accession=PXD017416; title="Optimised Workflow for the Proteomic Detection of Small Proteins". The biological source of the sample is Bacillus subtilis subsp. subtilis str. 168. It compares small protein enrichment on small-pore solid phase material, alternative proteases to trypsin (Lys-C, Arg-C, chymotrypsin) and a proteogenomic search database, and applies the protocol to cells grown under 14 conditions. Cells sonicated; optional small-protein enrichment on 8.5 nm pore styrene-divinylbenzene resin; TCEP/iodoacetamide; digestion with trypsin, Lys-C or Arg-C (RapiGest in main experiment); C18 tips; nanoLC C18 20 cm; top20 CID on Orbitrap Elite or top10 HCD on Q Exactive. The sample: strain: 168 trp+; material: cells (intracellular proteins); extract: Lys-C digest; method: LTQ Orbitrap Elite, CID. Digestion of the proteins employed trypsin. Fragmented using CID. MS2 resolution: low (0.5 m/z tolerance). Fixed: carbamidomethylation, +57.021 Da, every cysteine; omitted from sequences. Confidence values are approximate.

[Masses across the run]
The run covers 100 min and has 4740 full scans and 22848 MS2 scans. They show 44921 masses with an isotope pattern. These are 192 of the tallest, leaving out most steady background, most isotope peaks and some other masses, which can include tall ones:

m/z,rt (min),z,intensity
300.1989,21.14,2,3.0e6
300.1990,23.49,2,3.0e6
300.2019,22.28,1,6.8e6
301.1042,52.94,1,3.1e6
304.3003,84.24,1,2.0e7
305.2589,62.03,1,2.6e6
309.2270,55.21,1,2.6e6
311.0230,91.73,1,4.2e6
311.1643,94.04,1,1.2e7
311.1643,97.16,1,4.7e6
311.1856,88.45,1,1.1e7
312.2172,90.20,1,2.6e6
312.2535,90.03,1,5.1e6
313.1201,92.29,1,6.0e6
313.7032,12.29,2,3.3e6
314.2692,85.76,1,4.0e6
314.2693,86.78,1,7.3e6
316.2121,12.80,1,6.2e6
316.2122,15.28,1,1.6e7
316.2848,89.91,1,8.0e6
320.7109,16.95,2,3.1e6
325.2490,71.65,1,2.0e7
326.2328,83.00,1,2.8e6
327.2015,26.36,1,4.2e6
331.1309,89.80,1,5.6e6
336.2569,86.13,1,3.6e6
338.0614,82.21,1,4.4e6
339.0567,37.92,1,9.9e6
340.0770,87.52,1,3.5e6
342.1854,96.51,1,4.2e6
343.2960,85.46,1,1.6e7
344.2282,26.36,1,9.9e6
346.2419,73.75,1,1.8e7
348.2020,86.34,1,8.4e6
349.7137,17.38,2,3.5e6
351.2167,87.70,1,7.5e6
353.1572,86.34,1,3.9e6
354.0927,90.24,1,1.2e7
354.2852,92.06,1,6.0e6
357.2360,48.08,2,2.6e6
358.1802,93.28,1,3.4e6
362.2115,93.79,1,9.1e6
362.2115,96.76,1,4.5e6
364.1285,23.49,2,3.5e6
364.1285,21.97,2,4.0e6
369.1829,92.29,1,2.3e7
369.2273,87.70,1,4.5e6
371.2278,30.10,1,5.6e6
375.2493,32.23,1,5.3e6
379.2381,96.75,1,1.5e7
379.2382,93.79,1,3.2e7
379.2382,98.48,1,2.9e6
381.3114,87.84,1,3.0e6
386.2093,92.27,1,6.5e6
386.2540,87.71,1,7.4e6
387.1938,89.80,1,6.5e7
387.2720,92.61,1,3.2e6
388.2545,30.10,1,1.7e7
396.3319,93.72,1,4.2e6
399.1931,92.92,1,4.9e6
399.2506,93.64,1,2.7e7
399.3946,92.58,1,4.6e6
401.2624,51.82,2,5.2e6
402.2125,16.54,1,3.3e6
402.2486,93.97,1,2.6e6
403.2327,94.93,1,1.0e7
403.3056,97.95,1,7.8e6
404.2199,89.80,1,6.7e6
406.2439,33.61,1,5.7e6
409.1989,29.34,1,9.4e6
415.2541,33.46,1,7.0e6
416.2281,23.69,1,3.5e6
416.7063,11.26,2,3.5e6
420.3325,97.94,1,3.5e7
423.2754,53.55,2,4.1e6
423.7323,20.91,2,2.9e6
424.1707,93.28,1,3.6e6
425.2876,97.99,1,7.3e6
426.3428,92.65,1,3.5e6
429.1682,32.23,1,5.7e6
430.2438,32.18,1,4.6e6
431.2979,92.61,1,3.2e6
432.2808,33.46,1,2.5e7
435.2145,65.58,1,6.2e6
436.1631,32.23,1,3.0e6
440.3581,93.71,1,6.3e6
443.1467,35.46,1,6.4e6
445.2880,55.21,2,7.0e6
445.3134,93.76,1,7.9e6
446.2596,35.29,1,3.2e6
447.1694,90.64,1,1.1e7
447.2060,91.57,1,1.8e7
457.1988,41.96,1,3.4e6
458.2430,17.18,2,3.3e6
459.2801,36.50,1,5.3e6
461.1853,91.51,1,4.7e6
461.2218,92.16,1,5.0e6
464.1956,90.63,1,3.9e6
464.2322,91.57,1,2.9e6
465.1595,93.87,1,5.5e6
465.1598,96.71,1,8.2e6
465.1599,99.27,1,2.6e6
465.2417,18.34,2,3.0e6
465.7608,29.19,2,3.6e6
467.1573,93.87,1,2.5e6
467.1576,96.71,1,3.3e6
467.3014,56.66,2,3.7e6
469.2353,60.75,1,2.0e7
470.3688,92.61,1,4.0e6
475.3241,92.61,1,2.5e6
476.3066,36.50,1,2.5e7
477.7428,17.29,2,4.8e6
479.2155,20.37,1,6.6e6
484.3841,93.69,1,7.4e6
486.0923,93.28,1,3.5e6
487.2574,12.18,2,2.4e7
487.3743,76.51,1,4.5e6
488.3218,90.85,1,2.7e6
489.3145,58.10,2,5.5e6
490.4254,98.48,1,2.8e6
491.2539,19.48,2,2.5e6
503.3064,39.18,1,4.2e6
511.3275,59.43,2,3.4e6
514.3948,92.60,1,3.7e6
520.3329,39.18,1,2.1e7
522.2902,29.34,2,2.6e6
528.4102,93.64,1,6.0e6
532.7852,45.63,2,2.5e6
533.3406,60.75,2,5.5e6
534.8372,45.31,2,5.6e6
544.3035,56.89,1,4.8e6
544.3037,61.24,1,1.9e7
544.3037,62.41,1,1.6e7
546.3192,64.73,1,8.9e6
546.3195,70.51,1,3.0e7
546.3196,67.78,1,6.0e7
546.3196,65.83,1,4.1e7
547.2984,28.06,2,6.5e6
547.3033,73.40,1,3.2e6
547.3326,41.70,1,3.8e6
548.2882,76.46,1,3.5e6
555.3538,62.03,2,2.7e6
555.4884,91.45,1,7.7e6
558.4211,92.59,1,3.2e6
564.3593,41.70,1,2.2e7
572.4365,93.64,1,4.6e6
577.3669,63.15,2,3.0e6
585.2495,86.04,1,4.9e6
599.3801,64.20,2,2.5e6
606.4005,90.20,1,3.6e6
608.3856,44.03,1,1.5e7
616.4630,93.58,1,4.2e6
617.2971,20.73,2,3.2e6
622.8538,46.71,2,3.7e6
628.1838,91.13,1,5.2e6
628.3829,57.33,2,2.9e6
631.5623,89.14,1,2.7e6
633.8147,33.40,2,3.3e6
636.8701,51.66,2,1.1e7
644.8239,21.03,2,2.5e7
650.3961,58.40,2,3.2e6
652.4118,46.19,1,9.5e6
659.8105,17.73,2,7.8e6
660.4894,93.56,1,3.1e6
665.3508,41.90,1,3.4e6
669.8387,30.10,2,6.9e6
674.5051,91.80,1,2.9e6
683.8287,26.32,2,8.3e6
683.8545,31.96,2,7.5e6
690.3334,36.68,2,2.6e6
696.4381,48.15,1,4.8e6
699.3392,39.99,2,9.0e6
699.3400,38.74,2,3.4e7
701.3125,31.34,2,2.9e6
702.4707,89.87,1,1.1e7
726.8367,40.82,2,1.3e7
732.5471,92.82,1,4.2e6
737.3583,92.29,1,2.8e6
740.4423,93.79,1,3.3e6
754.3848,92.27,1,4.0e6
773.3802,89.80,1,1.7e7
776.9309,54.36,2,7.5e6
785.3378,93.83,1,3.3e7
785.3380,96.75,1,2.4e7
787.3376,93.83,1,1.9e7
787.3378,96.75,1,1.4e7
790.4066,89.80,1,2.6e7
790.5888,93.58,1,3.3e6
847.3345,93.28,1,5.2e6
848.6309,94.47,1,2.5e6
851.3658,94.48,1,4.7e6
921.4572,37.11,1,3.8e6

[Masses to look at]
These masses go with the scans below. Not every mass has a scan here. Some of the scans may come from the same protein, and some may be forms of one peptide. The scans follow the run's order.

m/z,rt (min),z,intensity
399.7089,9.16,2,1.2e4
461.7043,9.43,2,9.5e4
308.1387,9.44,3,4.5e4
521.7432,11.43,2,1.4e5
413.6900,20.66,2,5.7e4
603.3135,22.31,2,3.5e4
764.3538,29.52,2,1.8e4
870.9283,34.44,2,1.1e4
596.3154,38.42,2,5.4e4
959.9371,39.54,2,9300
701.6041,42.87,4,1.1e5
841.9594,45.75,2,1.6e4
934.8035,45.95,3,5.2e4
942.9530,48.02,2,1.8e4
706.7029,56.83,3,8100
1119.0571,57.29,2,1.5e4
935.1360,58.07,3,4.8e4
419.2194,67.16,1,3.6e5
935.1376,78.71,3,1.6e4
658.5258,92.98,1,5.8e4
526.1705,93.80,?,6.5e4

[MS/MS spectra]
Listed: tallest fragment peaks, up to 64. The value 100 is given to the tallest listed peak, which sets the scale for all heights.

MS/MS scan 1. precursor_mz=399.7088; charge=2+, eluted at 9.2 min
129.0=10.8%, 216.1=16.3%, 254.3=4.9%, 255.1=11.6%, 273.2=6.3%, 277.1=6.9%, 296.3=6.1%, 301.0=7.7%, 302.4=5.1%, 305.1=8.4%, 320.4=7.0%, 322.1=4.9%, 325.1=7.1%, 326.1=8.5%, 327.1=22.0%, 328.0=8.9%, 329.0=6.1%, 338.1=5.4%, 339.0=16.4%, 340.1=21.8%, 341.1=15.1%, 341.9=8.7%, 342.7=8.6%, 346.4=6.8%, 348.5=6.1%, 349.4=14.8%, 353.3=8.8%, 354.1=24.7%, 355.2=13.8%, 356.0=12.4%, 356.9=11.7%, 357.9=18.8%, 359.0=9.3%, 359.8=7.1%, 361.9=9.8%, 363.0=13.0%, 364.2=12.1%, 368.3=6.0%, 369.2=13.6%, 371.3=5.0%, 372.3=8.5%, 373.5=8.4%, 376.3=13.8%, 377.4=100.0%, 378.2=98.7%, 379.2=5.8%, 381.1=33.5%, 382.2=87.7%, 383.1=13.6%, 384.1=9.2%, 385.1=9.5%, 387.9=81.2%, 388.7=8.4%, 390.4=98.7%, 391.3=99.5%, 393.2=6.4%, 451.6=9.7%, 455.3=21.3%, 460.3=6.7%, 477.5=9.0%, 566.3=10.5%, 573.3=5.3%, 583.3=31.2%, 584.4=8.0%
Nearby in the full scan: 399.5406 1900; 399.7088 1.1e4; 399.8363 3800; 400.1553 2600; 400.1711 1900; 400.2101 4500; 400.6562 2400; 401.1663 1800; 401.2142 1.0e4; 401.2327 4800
Hits: {"TNQTVVH": "near certain"}
Peak labels: b(2) 216.1, y(2) 255.1, b(3)-H2O 326.1, b(3)-NH3 327.1, y(6) 2+ 349.4, y(3) 354.1, prec-H2O 2+ 390.4, y(4) 455.3, y(5) 583.3, y(5) iso1 584.4

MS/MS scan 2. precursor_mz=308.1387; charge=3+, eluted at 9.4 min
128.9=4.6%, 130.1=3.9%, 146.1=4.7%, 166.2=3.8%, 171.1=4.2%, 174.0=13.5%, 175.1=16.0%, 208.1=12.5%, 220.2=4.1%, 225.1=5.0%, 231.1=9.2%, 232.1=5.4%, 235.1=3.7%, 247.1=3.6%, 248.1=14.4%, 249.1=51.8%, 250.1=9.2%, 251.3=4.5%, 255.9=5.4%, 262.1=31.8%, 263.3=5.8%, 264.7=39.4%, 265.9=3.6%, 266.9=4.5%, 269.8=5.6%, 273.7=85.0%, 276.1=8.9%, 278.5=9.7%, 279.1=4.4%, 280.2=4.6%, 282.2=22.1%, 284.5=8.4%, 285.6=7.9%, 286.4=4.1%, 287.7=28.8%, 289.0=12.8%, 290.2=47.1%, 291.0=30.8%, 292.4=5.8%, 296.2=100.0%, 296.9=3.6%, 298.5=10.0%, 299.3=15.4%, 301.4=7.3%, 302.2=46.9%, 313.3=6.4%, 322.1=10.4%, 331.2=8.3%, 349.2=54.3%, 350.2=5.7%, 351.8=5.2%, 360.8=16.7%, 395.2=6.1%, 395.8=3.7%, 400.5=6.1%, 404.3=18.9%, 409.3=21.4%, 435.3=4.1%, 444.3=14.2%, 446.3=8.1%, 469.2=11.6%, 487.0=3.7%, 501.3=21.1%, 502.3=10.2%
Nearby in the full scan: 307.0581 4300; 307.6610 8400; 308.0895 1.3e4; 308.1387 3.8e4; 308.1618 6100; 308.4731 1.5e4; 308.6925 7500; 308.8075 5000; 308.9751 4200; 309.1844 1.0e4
Hits: {"DSHSFSSR": "near certain"}
Peak labels: y(1) or a(2) 175.1, y(4) 2+ 249.1, y(2) 262.1, b(5) 2+ 287.7, prec-H2O 3+ 302.2, b(3)-H2O or b(6)-H2O 2+ 322.1, b(6) 2+ or y(3)-H2O 331.2, y(3) 349.2, y(3) iso1 350.2, y(6) 2+ 360.8, y(7) 2+ 404.3

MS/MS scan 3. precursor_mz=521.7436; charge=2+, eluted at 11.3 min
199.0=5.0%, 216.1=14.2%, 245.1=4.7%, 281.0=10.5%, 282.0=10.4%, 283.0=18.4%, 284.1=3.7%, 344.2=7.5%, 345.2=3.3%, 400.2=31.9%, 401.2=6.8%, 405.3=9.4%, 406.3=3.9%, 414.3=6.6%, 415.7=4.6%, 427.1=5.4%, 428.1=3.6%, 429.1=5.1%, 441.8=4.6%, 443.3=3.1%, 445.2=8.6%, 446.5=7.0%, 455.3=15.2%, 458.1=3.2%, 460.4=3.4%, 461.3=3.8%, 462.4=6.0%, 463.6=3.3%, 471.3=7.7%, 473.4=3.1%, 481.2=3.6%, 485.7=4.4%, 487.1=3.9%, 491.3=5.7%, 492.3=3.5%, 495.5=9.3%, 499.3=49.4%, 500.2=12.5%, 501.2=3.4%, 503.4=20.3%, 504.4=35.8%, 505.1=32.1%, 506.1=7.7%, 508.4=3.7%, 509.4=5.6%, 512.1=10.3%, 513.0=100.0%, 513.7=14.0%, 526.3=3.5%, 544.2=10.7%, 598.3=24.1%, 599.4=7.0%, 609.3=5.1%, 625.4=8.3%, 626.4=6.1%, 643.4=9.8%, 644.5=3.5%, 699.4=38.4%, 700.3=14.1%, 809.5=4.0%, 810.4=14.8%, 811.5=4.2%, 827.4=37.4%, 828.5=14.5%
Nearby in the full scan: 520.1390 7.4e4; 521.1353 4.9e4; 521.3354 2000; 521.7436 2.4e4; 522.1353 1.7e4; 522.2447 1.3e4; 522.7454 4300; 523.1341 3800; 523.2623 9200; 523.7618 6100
Relative to scan 1, this peptide measures about 244.07 Da heavier. Shared peaks include scan 1's b(2). Moved by the same mass: scan 1's y(2) to 499.3 (y(4) here), y(3) to 598.3 (y(5) here), y(4) to 699.4 (y(6) here), y(5) to 827.4 (y(7) here).
Hits: {"TNQTVVHED": "near certain"}
Peak labels: b(2)-NH3 199.0, b(2) 216.1, y(2)-H2O 245.1, b(3) 344.2, y(3) 400.2, y(3) iso1 401.2, y(7)-H2O 2+ 405.3, b(4)-H2O 427.1, b(4) 445.2, b(8) 2+ 455.3, y(4)-H2O 481.2, y(4) 499.3, y(4) iso1 500.2, prec-H2O 2+ 513.0, b(5)-H2O 526.3, b(5) 544.2, y(5) 598.3, y(5) iso1 599.4, b(6)-H2O 625.4, b(6) 643.4, b(6) iso1 644.5, y(6) 699.4, y(6) iso1 700.3, y(7)-H2O 809.5, y(7)-NH3 810.4, y(7)-NH3 iso1 811.5, y(7) 827.4, y(7) iso1 828.5

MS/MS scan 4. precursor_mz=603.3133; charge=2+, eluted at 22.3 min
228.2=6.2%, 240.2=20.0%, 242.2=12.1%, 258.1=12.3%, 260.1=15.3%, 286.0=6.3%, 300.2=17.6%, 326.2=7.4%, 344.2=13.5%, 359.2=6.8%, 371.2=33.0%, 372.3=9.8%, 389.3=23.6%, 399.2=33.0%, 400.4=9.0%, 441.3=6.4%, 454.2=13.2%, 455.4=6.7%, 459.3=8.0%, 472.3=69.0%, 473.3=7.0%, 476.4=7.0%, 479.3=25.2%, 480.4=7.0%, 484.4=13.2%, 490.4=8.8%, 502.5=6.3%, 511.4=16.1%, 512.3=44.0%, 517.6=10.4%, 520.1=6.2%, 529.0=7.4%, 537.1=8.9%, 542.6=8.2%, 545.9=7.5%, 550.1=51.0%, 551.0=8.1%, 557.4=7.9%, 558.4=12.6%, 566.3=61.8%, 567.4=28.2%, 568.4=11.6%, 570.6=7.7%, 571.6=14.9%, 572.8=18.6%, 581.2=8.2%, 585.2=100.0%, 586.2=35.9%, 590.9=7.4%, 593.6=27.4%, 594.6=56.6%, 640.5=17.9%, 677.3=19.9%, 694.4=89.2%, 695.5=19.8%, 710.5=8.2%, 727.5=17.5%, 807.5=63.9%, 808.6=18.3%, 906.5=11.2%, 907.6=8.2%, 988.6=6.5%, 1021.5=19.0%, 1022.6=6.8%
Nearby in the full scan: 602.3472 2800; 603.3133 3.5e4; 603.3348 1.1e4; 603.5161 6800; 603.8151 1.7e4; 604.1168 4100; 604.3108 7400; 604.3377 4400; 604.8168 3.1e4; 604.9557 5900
Hits: {"LADVIQSGGM[Oxidation]AK": "near certain"}
Peak labels: b(3) 300.2, a(4) 371.2, b(4) 399.2, b(4) iso1 400.4, y(5) 479.3, y(5) iso1 480.4, a(5) 484.4, y(10) 2+ 511.4, b(5) 512.3, y(6) 566.3, y(6) iso1 567.4, prec-H2O 2+ 594.6, b(6) 640.5, y(7)-NH3 677.3, y(7) 694.4, y(7) iso1 695.5, b(7) 727.5, y(8) 807.5, y(8) iso1 808.6, y(9) 906.5, y(9) iso1 907.6, b(10) 988.6, y(10) 1021.5, y(10) iso1 1022.6

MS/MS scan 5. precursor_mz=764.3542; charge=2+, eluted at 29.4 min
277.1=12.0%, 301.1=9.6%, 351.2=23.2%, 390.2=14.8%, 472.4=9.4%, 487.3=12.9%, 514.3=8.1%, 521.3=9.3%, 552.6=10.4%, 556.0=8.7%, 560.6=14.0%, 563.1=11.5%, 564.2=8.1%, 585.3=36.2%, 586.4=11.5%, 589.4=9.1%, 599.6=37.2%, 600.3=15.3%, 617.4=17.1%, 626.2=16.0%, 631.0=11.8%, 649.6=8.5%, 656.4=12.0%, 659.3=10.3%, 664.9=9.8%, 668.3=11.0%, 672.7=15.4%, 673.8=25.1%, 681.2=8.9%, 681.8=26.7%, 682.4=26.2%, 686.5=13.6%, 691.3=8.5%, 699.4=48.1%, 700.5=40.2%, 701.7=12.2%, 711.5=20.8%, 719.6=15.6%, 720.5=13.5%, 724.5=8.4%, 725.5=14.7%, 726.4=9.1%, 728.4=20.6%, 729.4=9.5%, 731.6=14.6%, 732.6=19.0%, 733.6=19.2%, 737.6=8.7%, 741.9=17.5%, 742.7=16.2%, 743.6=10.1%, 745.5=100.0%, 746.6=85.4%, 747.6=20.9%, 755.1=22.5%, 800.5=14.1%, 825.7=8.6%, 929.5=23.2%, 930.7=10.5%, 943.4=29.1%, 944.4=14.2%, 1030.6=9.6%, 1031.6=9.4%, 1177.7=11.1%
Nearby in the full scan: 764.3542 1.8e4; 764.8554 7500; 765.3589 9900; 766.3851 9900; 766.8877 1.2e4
Hits: {"KVDEITNETM[Oxidation]GQF": "near certain"}
Peak labels: y(3) 351.2, b(4) 472.4, b(5) 585.3, b(5) iso1 586.4, b(6)-H2O 668.3, b(6) 686.5, y(6) 728.4, y(6) iso1 729.4, b(7) 800.5, b(8) 929.5, b(8) iso1 930.7, y(8) 943.4, y(8) iso1 944.4, b(9) 1030.6, b(10) 1177.7

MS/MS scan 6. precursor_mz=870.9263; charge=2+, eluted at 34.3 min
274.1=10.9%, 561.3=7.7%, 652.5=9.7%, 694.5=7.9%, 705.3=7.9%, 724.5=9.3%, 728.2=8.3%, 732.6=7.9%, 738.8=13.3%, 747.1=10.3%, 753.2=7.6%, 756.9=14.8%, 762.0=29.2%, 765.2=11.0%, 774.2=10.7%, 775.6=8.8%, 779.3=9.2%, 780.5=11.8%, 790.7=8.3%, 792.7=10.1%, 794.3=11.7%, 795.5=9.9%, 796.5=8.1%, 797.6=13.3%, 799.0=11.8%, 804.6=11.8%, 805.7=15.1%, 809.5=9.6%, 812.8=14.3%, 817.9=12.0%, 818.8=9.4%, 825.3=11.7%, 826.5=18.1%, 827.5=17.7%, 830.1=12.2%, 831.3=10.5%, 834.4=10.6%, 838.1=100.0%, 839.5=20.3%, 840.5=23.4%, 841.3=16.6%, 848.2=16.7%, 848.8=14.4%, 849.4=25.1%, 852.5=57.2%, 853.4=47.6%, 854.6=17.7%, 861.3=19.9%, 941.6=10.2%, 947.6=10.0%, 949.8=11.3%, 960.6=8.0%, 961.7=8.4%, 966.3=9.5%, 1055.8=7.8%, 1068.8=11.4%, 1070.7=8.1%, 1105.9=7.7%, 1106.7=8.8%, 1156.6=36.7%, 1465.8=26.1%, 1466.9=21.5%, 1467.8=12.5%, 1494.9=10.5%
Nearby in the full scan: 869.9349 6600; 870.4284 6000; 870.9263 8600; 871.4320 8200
Hits: {"KVDEITNETMGQFTK": "very likely"}
Peak labels: y(6)-NH3 694.5, y(7)-H2O 794.3, y(8) 941.6, y(9) 1055.8, y(10) 1156.6

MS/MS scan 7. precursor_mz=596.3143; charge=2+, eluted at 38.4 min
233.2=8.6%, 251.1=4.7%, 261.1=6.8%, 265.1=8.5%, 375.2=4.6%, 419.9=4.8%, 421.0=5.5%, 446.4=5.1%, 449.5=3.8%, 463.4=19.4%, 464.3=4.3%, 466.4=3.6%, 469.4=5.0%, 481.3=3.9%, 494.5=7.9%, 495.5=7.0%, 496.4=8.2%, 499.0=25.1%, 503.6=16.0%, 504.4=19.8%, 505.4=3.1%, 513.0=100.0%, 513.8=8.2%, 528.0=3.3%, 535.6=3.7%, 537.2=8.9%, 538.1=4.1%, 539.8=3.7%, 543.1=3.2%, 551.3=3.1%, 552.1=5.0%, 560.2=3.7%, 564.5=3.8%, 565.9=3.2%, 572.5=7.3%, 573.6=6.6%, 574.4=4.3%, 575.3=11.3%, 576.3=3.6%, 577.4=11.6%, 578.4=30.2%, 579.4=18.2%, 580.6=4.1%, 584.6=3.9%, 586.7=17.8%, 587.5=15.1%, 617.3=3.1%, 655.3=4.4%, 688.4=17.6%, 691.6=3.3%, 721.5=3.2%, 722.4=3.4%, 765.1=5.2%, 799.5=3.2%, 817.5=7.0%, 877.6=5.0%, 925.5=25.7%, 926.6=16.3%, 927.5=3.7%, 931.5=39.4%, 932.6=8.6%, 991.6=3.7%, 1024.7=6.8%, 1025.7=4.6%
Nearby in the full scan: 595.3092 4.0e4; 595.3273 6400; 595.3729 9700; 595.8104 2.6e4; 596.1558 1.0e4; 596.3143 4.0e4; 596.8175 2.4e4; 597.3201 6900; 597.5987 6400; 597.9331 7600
Hits: {"LFNEIEAEVK": "near certain"}
Peak labels: a(2) 233.2, y(4) 446.4, y(8) 2+ 466.4, b(4) 504.4, b(4) iso1 505.4, y(9) 2+ 539.8, y(5) 575.3, y(5) iso1 576.3, b(5) 617.3, y(6) 688.4, y(8) 931.5, y(8) iso1 932.6

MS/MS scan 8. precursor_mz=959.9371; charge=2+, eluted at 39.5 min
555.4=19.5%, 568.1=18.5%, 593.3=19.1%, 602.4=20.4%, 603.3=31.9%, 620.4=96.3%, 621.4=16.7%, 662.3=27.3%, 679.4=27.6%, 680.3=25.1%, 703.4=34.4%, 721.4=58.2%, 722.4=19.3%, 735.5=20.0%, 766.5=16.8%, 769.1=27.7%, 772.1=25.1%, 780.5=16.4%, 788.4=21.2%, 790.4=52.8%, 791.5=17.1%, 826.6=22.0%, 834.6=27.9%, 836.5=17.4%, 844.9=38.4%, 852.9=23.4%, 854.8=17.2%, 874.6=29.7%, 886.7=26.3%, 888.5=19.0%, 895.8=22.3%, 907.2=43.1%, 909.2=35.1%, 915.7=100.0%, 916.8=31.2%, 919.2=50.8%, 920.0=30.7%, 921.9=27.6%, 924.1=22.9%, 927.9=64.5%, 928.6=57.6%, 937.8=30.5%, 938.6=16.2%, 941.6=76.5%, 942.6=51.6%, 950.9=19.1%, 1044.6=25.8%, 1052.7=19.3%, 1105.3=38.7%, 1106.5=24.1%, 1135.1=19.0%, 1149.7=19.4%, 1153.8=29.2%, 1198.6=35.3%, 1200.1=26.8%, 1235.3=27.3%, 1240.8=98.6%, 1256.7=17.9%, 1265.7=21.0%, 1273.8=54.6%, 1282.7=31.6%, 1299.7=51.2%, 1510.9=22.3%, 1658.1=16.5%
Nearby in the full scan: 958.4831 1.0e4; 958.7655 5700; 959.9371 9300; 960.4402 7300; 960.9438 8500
Hits: {"M[Oxidation]NFGNVSTAM[Oxidation]ITPFDNK": "near certain"}
Peak labels: y(5)-H2O 602.4, y(5) 620.4, y(5) iso1 621.4, b(6)-NH3 662.3, b(6) 679.4, y(6) 721.4, y(6) iso1 722.4, b(7) 766.5, y(7) 834.6, y(16) 2+ 886.7, prec-H2O 2+ 950.9, y(9) 1052.7, b(11) 1198.6, y(11) 1240.8, b(12) 1299.7, y(14) 1510.9

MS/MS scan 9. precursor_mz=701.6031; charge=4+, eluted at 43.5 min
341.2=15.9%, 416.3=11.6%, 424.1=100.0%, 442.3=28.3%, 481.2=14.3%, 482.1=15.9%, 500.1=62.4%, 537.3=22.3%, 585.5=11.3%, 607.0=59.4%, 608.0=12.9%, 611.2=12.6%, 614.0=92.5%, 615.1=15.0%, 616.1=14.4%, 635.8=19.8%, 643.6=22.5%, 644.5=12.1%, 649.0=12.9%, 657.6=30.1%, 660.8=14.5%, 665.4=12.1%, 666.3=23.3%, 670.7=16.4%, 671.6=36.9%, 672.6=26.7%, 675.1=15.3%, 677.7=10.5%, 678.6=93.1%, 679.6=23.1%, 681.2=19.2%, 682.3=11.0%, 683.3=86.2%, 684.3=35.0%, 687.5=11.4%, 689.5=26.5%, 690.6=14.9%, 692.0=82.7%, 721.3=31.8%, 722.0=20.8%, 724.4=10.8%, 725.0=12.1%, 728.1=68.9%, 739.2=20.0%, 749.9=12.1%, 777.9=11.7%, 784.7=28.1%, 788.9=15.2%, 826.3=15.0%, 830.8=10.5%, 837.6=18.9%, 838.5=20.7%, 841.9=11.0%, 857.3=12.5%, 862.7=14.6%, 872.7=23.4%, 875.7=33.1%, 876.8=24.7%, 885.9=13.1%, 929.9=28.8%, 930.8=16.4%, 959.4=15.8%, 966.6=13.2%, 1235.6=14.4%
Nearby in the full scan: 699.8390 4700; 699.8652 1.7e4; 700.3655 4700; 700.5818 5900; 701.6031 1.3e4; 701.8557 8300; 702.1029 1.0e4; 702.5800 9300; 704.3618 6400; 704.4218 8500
Hits: {"SLEEGQEVSFEIVEGNRGPQASNVVK as its M+1 isotope": "likely", "SLEEGQEVSFEIVEGNRGPQASN[Deamidated]VVK": "long shot", "SLEEGQEVSFEIVEGNRGPQ[Deamidated]ASNVVK": "long shot", "SLEEGQEVSFEIVEGN[Deamidated]RGPQASNVVK": "long shot"}
Peak labels for the first candidate: y(11) 2+ 585.5, y(12) 2+ 614.0, y(13) 2+ 678.6, b(13) 2+ 724.4, y(14) 2+ 728.1, y(15) 2+ 784.7, b(14) 2+ 788.9, b(9) 959.4, b(11) 1235.6

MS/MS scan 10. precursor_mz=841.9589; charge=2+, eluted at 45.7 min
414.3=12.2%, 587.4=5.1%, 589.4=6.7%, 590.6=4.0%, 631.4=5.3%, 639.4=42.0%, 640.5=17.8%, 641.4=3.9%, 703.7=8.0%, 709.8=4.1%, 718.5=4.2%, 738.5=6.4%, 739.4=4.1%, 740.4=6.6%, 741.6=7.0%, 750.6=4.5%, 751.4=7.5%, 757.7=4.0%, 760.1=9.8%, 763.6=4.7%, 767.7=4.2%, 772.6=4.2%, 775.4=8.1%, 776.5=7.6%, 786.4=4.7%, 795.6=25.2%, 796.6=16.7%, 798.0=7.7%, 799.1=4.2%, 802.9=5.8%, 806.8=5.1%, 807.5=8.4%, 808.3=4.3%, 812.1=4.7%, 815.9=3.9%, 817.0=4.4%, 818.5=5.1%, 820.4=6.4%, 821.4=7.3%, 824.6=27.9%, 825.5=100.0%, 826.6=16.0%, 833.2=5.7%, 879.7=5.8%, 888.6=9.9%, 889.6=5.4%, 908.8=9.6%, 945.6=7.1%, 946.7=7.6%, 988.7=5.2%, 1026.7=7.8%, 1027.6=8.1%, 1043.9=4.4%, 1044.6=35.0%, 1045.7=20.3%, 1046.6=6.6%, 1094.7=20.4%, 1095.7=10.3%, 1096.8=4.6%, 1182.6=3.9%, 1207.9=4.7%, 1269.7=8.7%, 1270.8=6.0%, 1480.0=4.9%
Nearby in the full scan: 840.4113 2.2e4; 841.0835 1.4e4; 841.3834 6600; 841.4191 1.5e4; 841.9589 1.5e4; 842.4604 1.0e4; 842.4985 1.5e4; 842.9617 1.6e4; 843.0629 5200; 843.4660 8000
Hits: {"FEQALGELGVPQPLGK": "near certain"}
Peak labels: y(4) 414.3, b(5) 589.4, y(6) 639.4, y(6) iso1 640.5, y(7) 738.5, b(7) 775.4, y(8) 795.6, y(8) iso1 796.6, prec-H2O 2+ 833.2, b(8) 888.6, b(8) iso1 889.6, y(9) 908.8, b(9) 945.6, b(10)-H2O 1026.7, b(10)-NH3 1027.6, b(10) 1044.6, b(10) iso1 1045.7, y(11) 1094.7, y(11) iso1 1095.7, b(12) 1269.7, b(12) iso1 1270.8, b(14) 1480.0

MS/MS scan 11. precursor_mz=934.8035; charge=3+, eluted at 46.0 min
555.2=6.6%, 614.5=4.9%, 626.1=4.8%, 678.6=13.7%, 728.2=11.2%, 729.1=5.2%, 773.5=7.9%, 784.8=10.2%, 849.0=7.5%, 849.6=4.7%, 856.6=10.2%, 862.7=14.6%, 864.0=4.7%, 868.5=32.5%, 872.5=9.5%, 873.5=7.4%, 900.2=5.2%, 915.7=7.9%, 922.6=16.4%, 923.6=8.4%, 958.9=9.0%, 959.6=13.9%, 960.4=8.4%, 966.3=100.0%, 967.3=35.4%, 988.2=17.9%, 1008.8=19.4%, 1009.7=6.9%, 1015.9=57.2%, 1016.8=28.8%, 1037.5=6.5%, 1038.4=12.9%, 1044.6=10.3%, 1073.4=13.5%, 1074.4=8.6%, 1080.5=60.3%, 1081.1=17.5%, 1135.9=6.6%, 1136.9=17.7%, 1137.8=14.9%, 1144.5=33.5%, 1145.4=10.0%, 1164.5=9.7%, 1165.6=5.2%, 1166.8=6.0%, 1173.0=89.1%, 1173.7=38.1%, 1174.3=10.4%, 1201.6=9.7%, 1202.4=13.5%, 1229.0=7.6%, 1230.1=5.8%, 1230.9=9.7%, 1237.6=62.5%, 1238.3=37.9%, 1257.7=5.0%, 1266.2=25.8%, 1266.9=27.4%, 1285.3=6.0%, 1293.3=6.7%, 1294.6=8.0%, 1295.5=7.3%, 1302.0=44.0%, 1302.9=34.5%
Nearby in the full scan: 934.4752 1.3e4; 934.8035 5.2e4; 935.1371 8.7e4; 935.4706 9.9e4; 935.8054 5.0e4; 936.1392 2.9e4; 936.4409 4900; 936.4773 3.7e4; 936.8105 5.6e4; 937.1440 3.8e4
Hits: {"SLEEGQEVSFEIVEGNRGPQASNVVK": "very likely"}
Peak labels: y(13) 2+ 678.6, y(14) 2+ 728.2, b(7) 773.5, y(15) 2+ 784.8, y(16) 2+ 849.0, y(24) 3+ 868.5, b(8) 872.5, y(17) 2+ 922.6, b(9) 959.6, b(9) iso1 960.4, y(18) 2+ 966.3, y(19) 2+ 1015.9, y(10)-H2O 1037.5, y(20) 2+ 1080.5, y(21) 2+ 1144.5, y(22) 2+ or b(22) 2+ 1173.0, y(23) 2+ 1237.6, y(24) 2+ 1302.0

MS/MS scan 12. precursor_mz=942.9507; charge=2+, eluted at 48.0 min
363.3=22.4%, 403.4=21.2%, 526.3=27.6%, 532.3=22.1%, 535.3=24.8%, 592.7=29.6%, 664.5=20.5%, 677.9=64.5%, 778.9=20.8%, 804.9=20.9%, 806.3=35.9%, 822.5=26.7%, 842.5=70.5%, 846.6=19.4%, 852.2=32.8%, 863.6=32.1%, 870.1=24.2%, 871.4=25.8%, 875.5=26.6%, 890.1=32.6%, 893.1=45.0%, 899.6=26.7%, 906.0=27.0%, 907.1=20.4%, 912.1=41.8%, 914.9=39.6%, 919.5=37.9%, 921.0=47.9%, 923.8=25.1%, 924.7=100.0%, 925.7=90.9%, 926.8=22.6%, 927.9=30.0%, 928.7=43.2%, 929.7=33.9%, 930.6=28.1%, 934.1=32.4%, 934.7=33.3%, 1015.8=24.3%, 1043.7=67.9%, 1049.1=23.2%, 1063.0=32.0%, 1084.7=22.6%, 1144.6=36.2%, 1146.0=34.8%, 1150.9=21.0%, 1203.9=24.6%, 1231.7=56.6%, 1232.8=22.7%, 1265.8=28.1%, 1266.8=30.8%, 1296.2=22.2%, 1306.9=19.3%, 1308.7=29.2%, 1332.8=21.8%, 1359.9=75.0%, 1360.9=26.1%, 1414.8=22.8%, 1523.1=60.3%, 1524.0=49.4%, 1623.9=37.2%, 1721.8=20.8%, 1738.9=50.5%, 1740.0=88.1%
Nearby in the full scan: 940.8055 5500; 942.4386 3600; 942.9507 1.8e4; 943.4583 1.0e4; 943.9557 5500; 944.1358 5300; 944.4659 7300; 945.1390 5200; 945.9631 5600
Hits: {"[Gln->pyro-Glu]-QYQELRELTSQYTDK": "near certain"}
Peak labels: y(3) 363.3, b(3) 403.4, y(4) 526.3, b(4) 532.3, y(13) 2+ 806.3, y(7) 842.5, b(14) 2+ 870.1, prec-H2O 2+ 934.1, b(8) 1043.7, y(9) 1084.7, b(9) 1144.6, b(10) 1231.7, b(10) iso1 1232.8, b(11) 1359.9, b(11) iso1 1360.9, b(13) 1623.9, b(14)-NH3 1721.8, b(14) 1738.9

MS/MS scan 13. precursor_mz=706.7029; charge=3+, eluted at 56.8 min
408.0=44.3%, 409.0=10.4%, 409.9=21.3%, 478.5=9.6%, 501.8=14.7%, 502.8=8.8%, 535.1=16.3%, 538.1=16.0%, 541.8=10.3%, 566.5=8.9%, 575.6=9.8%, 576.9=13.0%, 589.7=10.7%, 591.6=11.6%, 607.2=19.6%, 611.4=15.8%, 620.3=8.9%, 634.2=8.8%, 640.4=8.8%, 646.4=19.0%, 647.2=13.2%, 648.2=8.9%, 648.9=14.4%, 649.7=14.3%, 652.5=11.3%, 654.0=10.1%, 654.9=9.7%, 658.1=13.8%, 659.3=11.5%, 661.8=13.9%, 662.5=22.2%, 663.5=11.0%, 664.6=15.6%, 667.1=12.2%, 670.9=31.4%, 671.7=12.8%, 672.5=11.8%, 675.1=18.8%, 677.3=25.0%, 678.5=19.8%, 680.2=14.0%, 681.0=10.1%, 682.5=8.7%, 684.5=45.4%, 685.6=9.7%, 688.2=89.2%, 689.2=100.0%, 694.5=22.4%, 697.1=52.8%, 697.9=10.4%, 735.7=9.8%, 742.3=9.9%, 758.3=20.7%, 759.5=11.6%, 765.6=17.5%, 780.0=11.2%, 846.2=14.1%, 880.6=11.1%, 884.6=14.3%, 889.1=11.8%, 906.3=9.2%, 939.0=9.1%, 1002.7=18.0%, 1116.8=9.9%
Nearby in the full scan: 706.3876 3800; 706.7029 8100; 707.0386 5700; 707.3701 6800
Hits: {"LVEPVNLGM[Oxidation]FPFPEISGQK": "very likely"}
Peak labels: y(9) 2+ 501.8, y(10) 2+ 575.6, b(11) 2+ 607.2, y(11) 2+ 648.9, b(6) 652.5, y(12) 2+ 677.3, y(7) 758.3, y(7) iso1 759.5, b(7) 765.6, y(16) 2+ 889.1

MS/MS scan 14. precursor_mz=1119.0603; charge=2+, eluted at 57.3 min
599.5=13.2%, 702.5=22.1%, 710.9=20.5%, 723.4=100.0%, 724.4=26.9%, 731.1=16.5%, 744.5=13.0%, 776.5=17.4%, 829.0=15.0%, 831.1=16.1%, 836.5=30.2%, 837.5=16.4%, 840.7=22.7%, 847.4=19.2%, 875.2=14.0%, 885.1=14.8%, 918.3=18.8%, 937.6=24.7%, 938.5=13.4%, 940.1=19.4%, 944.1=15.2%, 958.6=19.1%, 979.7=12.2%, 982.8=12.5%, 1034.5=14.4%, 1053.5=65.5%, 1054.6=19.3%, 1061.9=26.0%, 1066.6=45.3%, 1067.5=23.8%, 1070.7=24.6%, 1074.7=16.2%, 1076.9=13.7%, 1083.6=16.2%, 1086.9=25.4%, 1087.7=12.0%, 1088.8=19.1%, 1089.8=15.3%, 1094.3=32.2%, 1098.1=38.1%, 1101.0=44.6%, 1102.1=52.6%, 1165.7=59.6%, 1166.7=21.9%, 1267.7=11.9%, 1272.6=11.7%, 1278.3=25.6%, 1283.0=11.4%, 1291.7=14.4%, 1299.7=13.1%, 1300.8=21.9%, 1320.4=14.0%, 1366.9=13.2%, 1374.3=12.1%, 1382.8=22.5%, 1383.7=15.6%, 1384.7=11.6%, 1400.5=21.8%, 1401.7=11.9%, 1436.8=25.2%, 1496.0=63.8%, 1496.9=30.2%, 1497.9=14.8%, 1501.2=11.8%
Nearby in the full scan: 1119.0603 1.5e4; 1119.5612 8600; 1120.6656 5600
Hits: {"DDVIEVEGTIVETLPNAM[Oxidation]FK as its M+1 isotope": "very likely"}
Peak labels: y(6) 723.4, y(6) iso1 724.4, y(7) 836.5, y(7) iso1 837.5, y(8) 937.6, y(8) iso1 938.5, b(9) 958.6, b(10)-H2O 1053.5, b(10)-H2O iso1 1054.6, y(9) 1066.6, y(9) iso1 1067.5, y(10) 1165.7, y(10) iso1 1166.7, b(12) 1299.7, b(13)-H2O 1382.8, b(13)-H2O iso1 1383.7, y(13) 1436.8

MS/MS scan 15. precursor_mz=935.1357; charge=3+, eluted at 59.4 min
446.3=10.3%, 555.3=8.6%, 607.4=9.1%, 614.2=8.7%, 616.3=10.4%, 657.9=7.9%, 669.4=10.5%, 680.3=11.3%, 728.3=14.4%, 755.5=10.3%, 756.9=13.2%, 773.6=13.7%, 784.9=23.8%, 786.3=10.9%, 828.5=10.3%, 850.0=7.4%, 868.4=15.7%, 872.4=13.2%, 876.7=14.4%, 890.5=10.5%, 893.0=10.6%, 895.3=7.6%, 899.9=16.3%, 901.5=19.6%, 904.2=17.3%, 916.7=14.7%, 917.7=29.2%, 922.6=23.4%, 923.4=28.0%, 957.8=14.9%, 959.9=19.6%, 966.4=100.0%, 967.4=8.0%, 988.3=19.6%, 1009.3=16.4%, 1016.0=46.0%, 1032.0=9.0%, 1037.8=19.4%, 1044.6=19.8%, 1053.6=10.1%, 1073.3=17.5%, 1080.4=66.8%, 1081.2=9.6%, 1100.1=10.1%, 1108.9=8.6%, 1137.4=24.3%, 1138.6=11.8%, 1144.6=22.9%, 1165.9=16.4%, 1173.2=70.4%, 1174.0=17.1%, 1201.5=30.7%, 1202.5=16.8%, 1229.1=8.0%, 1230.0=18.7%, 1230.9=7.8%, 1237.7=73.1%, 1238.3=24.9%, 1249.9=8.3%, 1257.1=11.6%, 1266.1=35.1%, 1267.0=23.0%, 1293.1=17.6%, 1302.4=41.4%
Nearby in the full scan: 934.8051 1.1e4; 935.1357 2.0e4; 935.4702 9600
Hits: {"SLEEGQEVSFEIVEGN[Deamidated]RGPQASNVVK": "toss-up", "SLEEGQEVSFEIVEGNRGPQASN[Deamidated]VVK": "long shot", "SLEEGQEVSFEIVEGNRGPQ[Deamidated]ASNVVK": "long shot"}
Peak labels for the first candidate: y(14) 2+ or y(7)-NH3 728.3, y(15) 2+ 784.9, b(8) 872.4, y(18) 2+ 966.4, y(19) 2+ 1016.0, y(20) 2+ 1080.4, y(21) 2+ 1144.6, y(22) 2+ or b(22) 2+ 1173.2, b(23) 2+ 1230.0, y(23) 2+ 1237.7, y(24) 2+ 1302.4

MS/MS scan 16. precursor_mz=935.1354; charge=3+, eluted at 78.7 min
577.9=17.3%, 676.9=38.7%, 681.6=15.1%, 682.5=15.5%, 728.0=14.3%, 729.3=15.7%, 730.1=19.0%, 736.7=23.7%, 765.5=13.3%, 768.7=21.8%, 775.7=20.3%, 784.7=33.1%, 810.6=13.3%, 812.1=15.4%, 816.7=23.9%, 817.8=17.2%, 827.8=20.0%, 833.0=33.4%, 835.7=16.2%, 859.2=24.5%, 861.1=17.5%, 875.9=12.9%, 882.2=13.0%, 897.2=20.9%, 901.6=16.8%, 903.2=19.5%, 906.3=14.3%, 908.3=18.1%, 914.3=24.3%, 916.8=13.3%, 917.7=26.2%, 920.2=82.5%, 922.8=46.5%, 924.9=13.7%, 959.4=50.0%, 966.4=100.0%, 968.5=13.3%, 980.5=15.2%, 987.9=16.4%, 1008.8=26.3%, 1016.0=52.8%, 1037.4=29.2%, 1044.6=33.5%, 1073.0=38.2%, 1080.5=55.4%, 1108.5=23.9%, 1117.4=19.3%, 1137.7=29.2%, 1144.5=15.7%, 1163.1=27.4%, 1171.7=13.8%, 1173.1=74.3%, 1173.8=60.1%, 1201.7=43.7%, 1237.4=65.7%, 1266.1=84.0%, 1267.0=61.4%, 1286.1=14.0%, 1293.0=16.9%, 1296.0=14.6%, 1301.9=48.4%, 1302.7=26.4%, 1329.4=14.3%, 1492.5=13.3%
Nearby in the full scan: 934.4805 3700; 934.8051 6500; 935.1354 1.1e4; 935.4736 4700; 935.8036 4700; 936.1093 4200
Hits: {"SLEEGQEVSFEIVEGNRGPQASN[Deamidated]VVK": "toss-up", "SLEEGQEVSFEIVEGNRGPQ[Deamidated]ASNVVK": "long shot", "SLEEGQEVSFEIVEGN[Deamidated]RGPQASNVVK": "long shot"}
Peak labels for the first candidate: y(7)-NH3 729.3, y(15) 2+ 784.7, y(25) 3+ 906.3, y(17) 2+ 922.8, b(9) 959.4, y(18) 2+ 966.4, y(19) 2+ 1016.0, y(20) 2+ 1080.5, y(21) 2+ 1144.5, y(22) 2+ or b(22) 2+ 1173.1, y(23) 2+ 1237.4, y(24) 2+ 1301.9, b(25) 2+ 1329.4

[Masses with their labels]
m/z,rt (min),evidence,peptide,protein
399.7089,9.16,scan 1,TNQTVVH,rpmD
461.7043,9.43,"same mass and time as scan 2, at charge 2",DSHSFSSR,yuiA
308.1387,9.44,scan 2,DSHSFSSR,yuiA
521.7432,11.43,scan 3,TNQTVVHED,rpmD
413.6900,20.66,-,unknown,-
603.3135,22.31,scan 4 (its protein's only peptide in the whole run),LADVIQSGGM[Oxidation]AK,rlbA (rests on one peptide)
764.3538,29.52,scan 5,KVDEITNETM[Oxidation]GQF,yaaK
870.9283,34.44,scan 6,KVDEITNETMGQFTK,yaaK
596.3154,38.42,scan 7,LFNEIEAEVK,accB
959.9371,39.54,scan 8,M[Oxidation]NFGNVSTAM[Oxidation]ITPFDNK,dapA
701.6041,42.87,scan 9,SLEEGQEVSFEIVEGNRGPQASNVVK as its M+1 isotope (modification uncertain),cspD
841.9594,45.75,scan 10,FEQALGELGVPQPLGK,pyrAB
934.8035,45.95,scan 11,SLEEGQEVSFEIVEGNRGPQASNVVK,cspD
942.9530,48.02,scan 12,[Gln->pyro-Glu]-QYQELRELTSQYTDK,yqxJ
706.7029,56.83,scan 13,LVEPVNLGM[Oxidation]FPFPEISGQK,yurO
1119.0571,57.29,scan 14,DDVIEVEGTIVETLPNAM[Oxidation]FK as its M+1 isotope,infA
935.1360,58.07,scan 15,SLEEGQEVSFEIVEGN[Deamidated]RGPQASNVVK (site uncertain),cspD
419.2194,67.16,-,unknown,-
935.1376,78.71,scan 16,SLEEGQEVSFEIVEGNRGPQASN[Deamidated]VVK (only a guess),"cspD, if the peptide is right"
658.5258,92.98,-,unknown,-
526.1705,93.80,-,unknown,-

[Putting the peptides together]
- Scans 1 and 3: 2 peptides of Large ribosomal subunit protein uL30 (rpmD, P19947). These scans cover residues 31-39 of its 59 residues.
- Scans 5 and 6: 2 peptides of Nucleoid-associated protein YaaK (yaaK, P24281). These scans cover residues 85-99 of its 107 residues.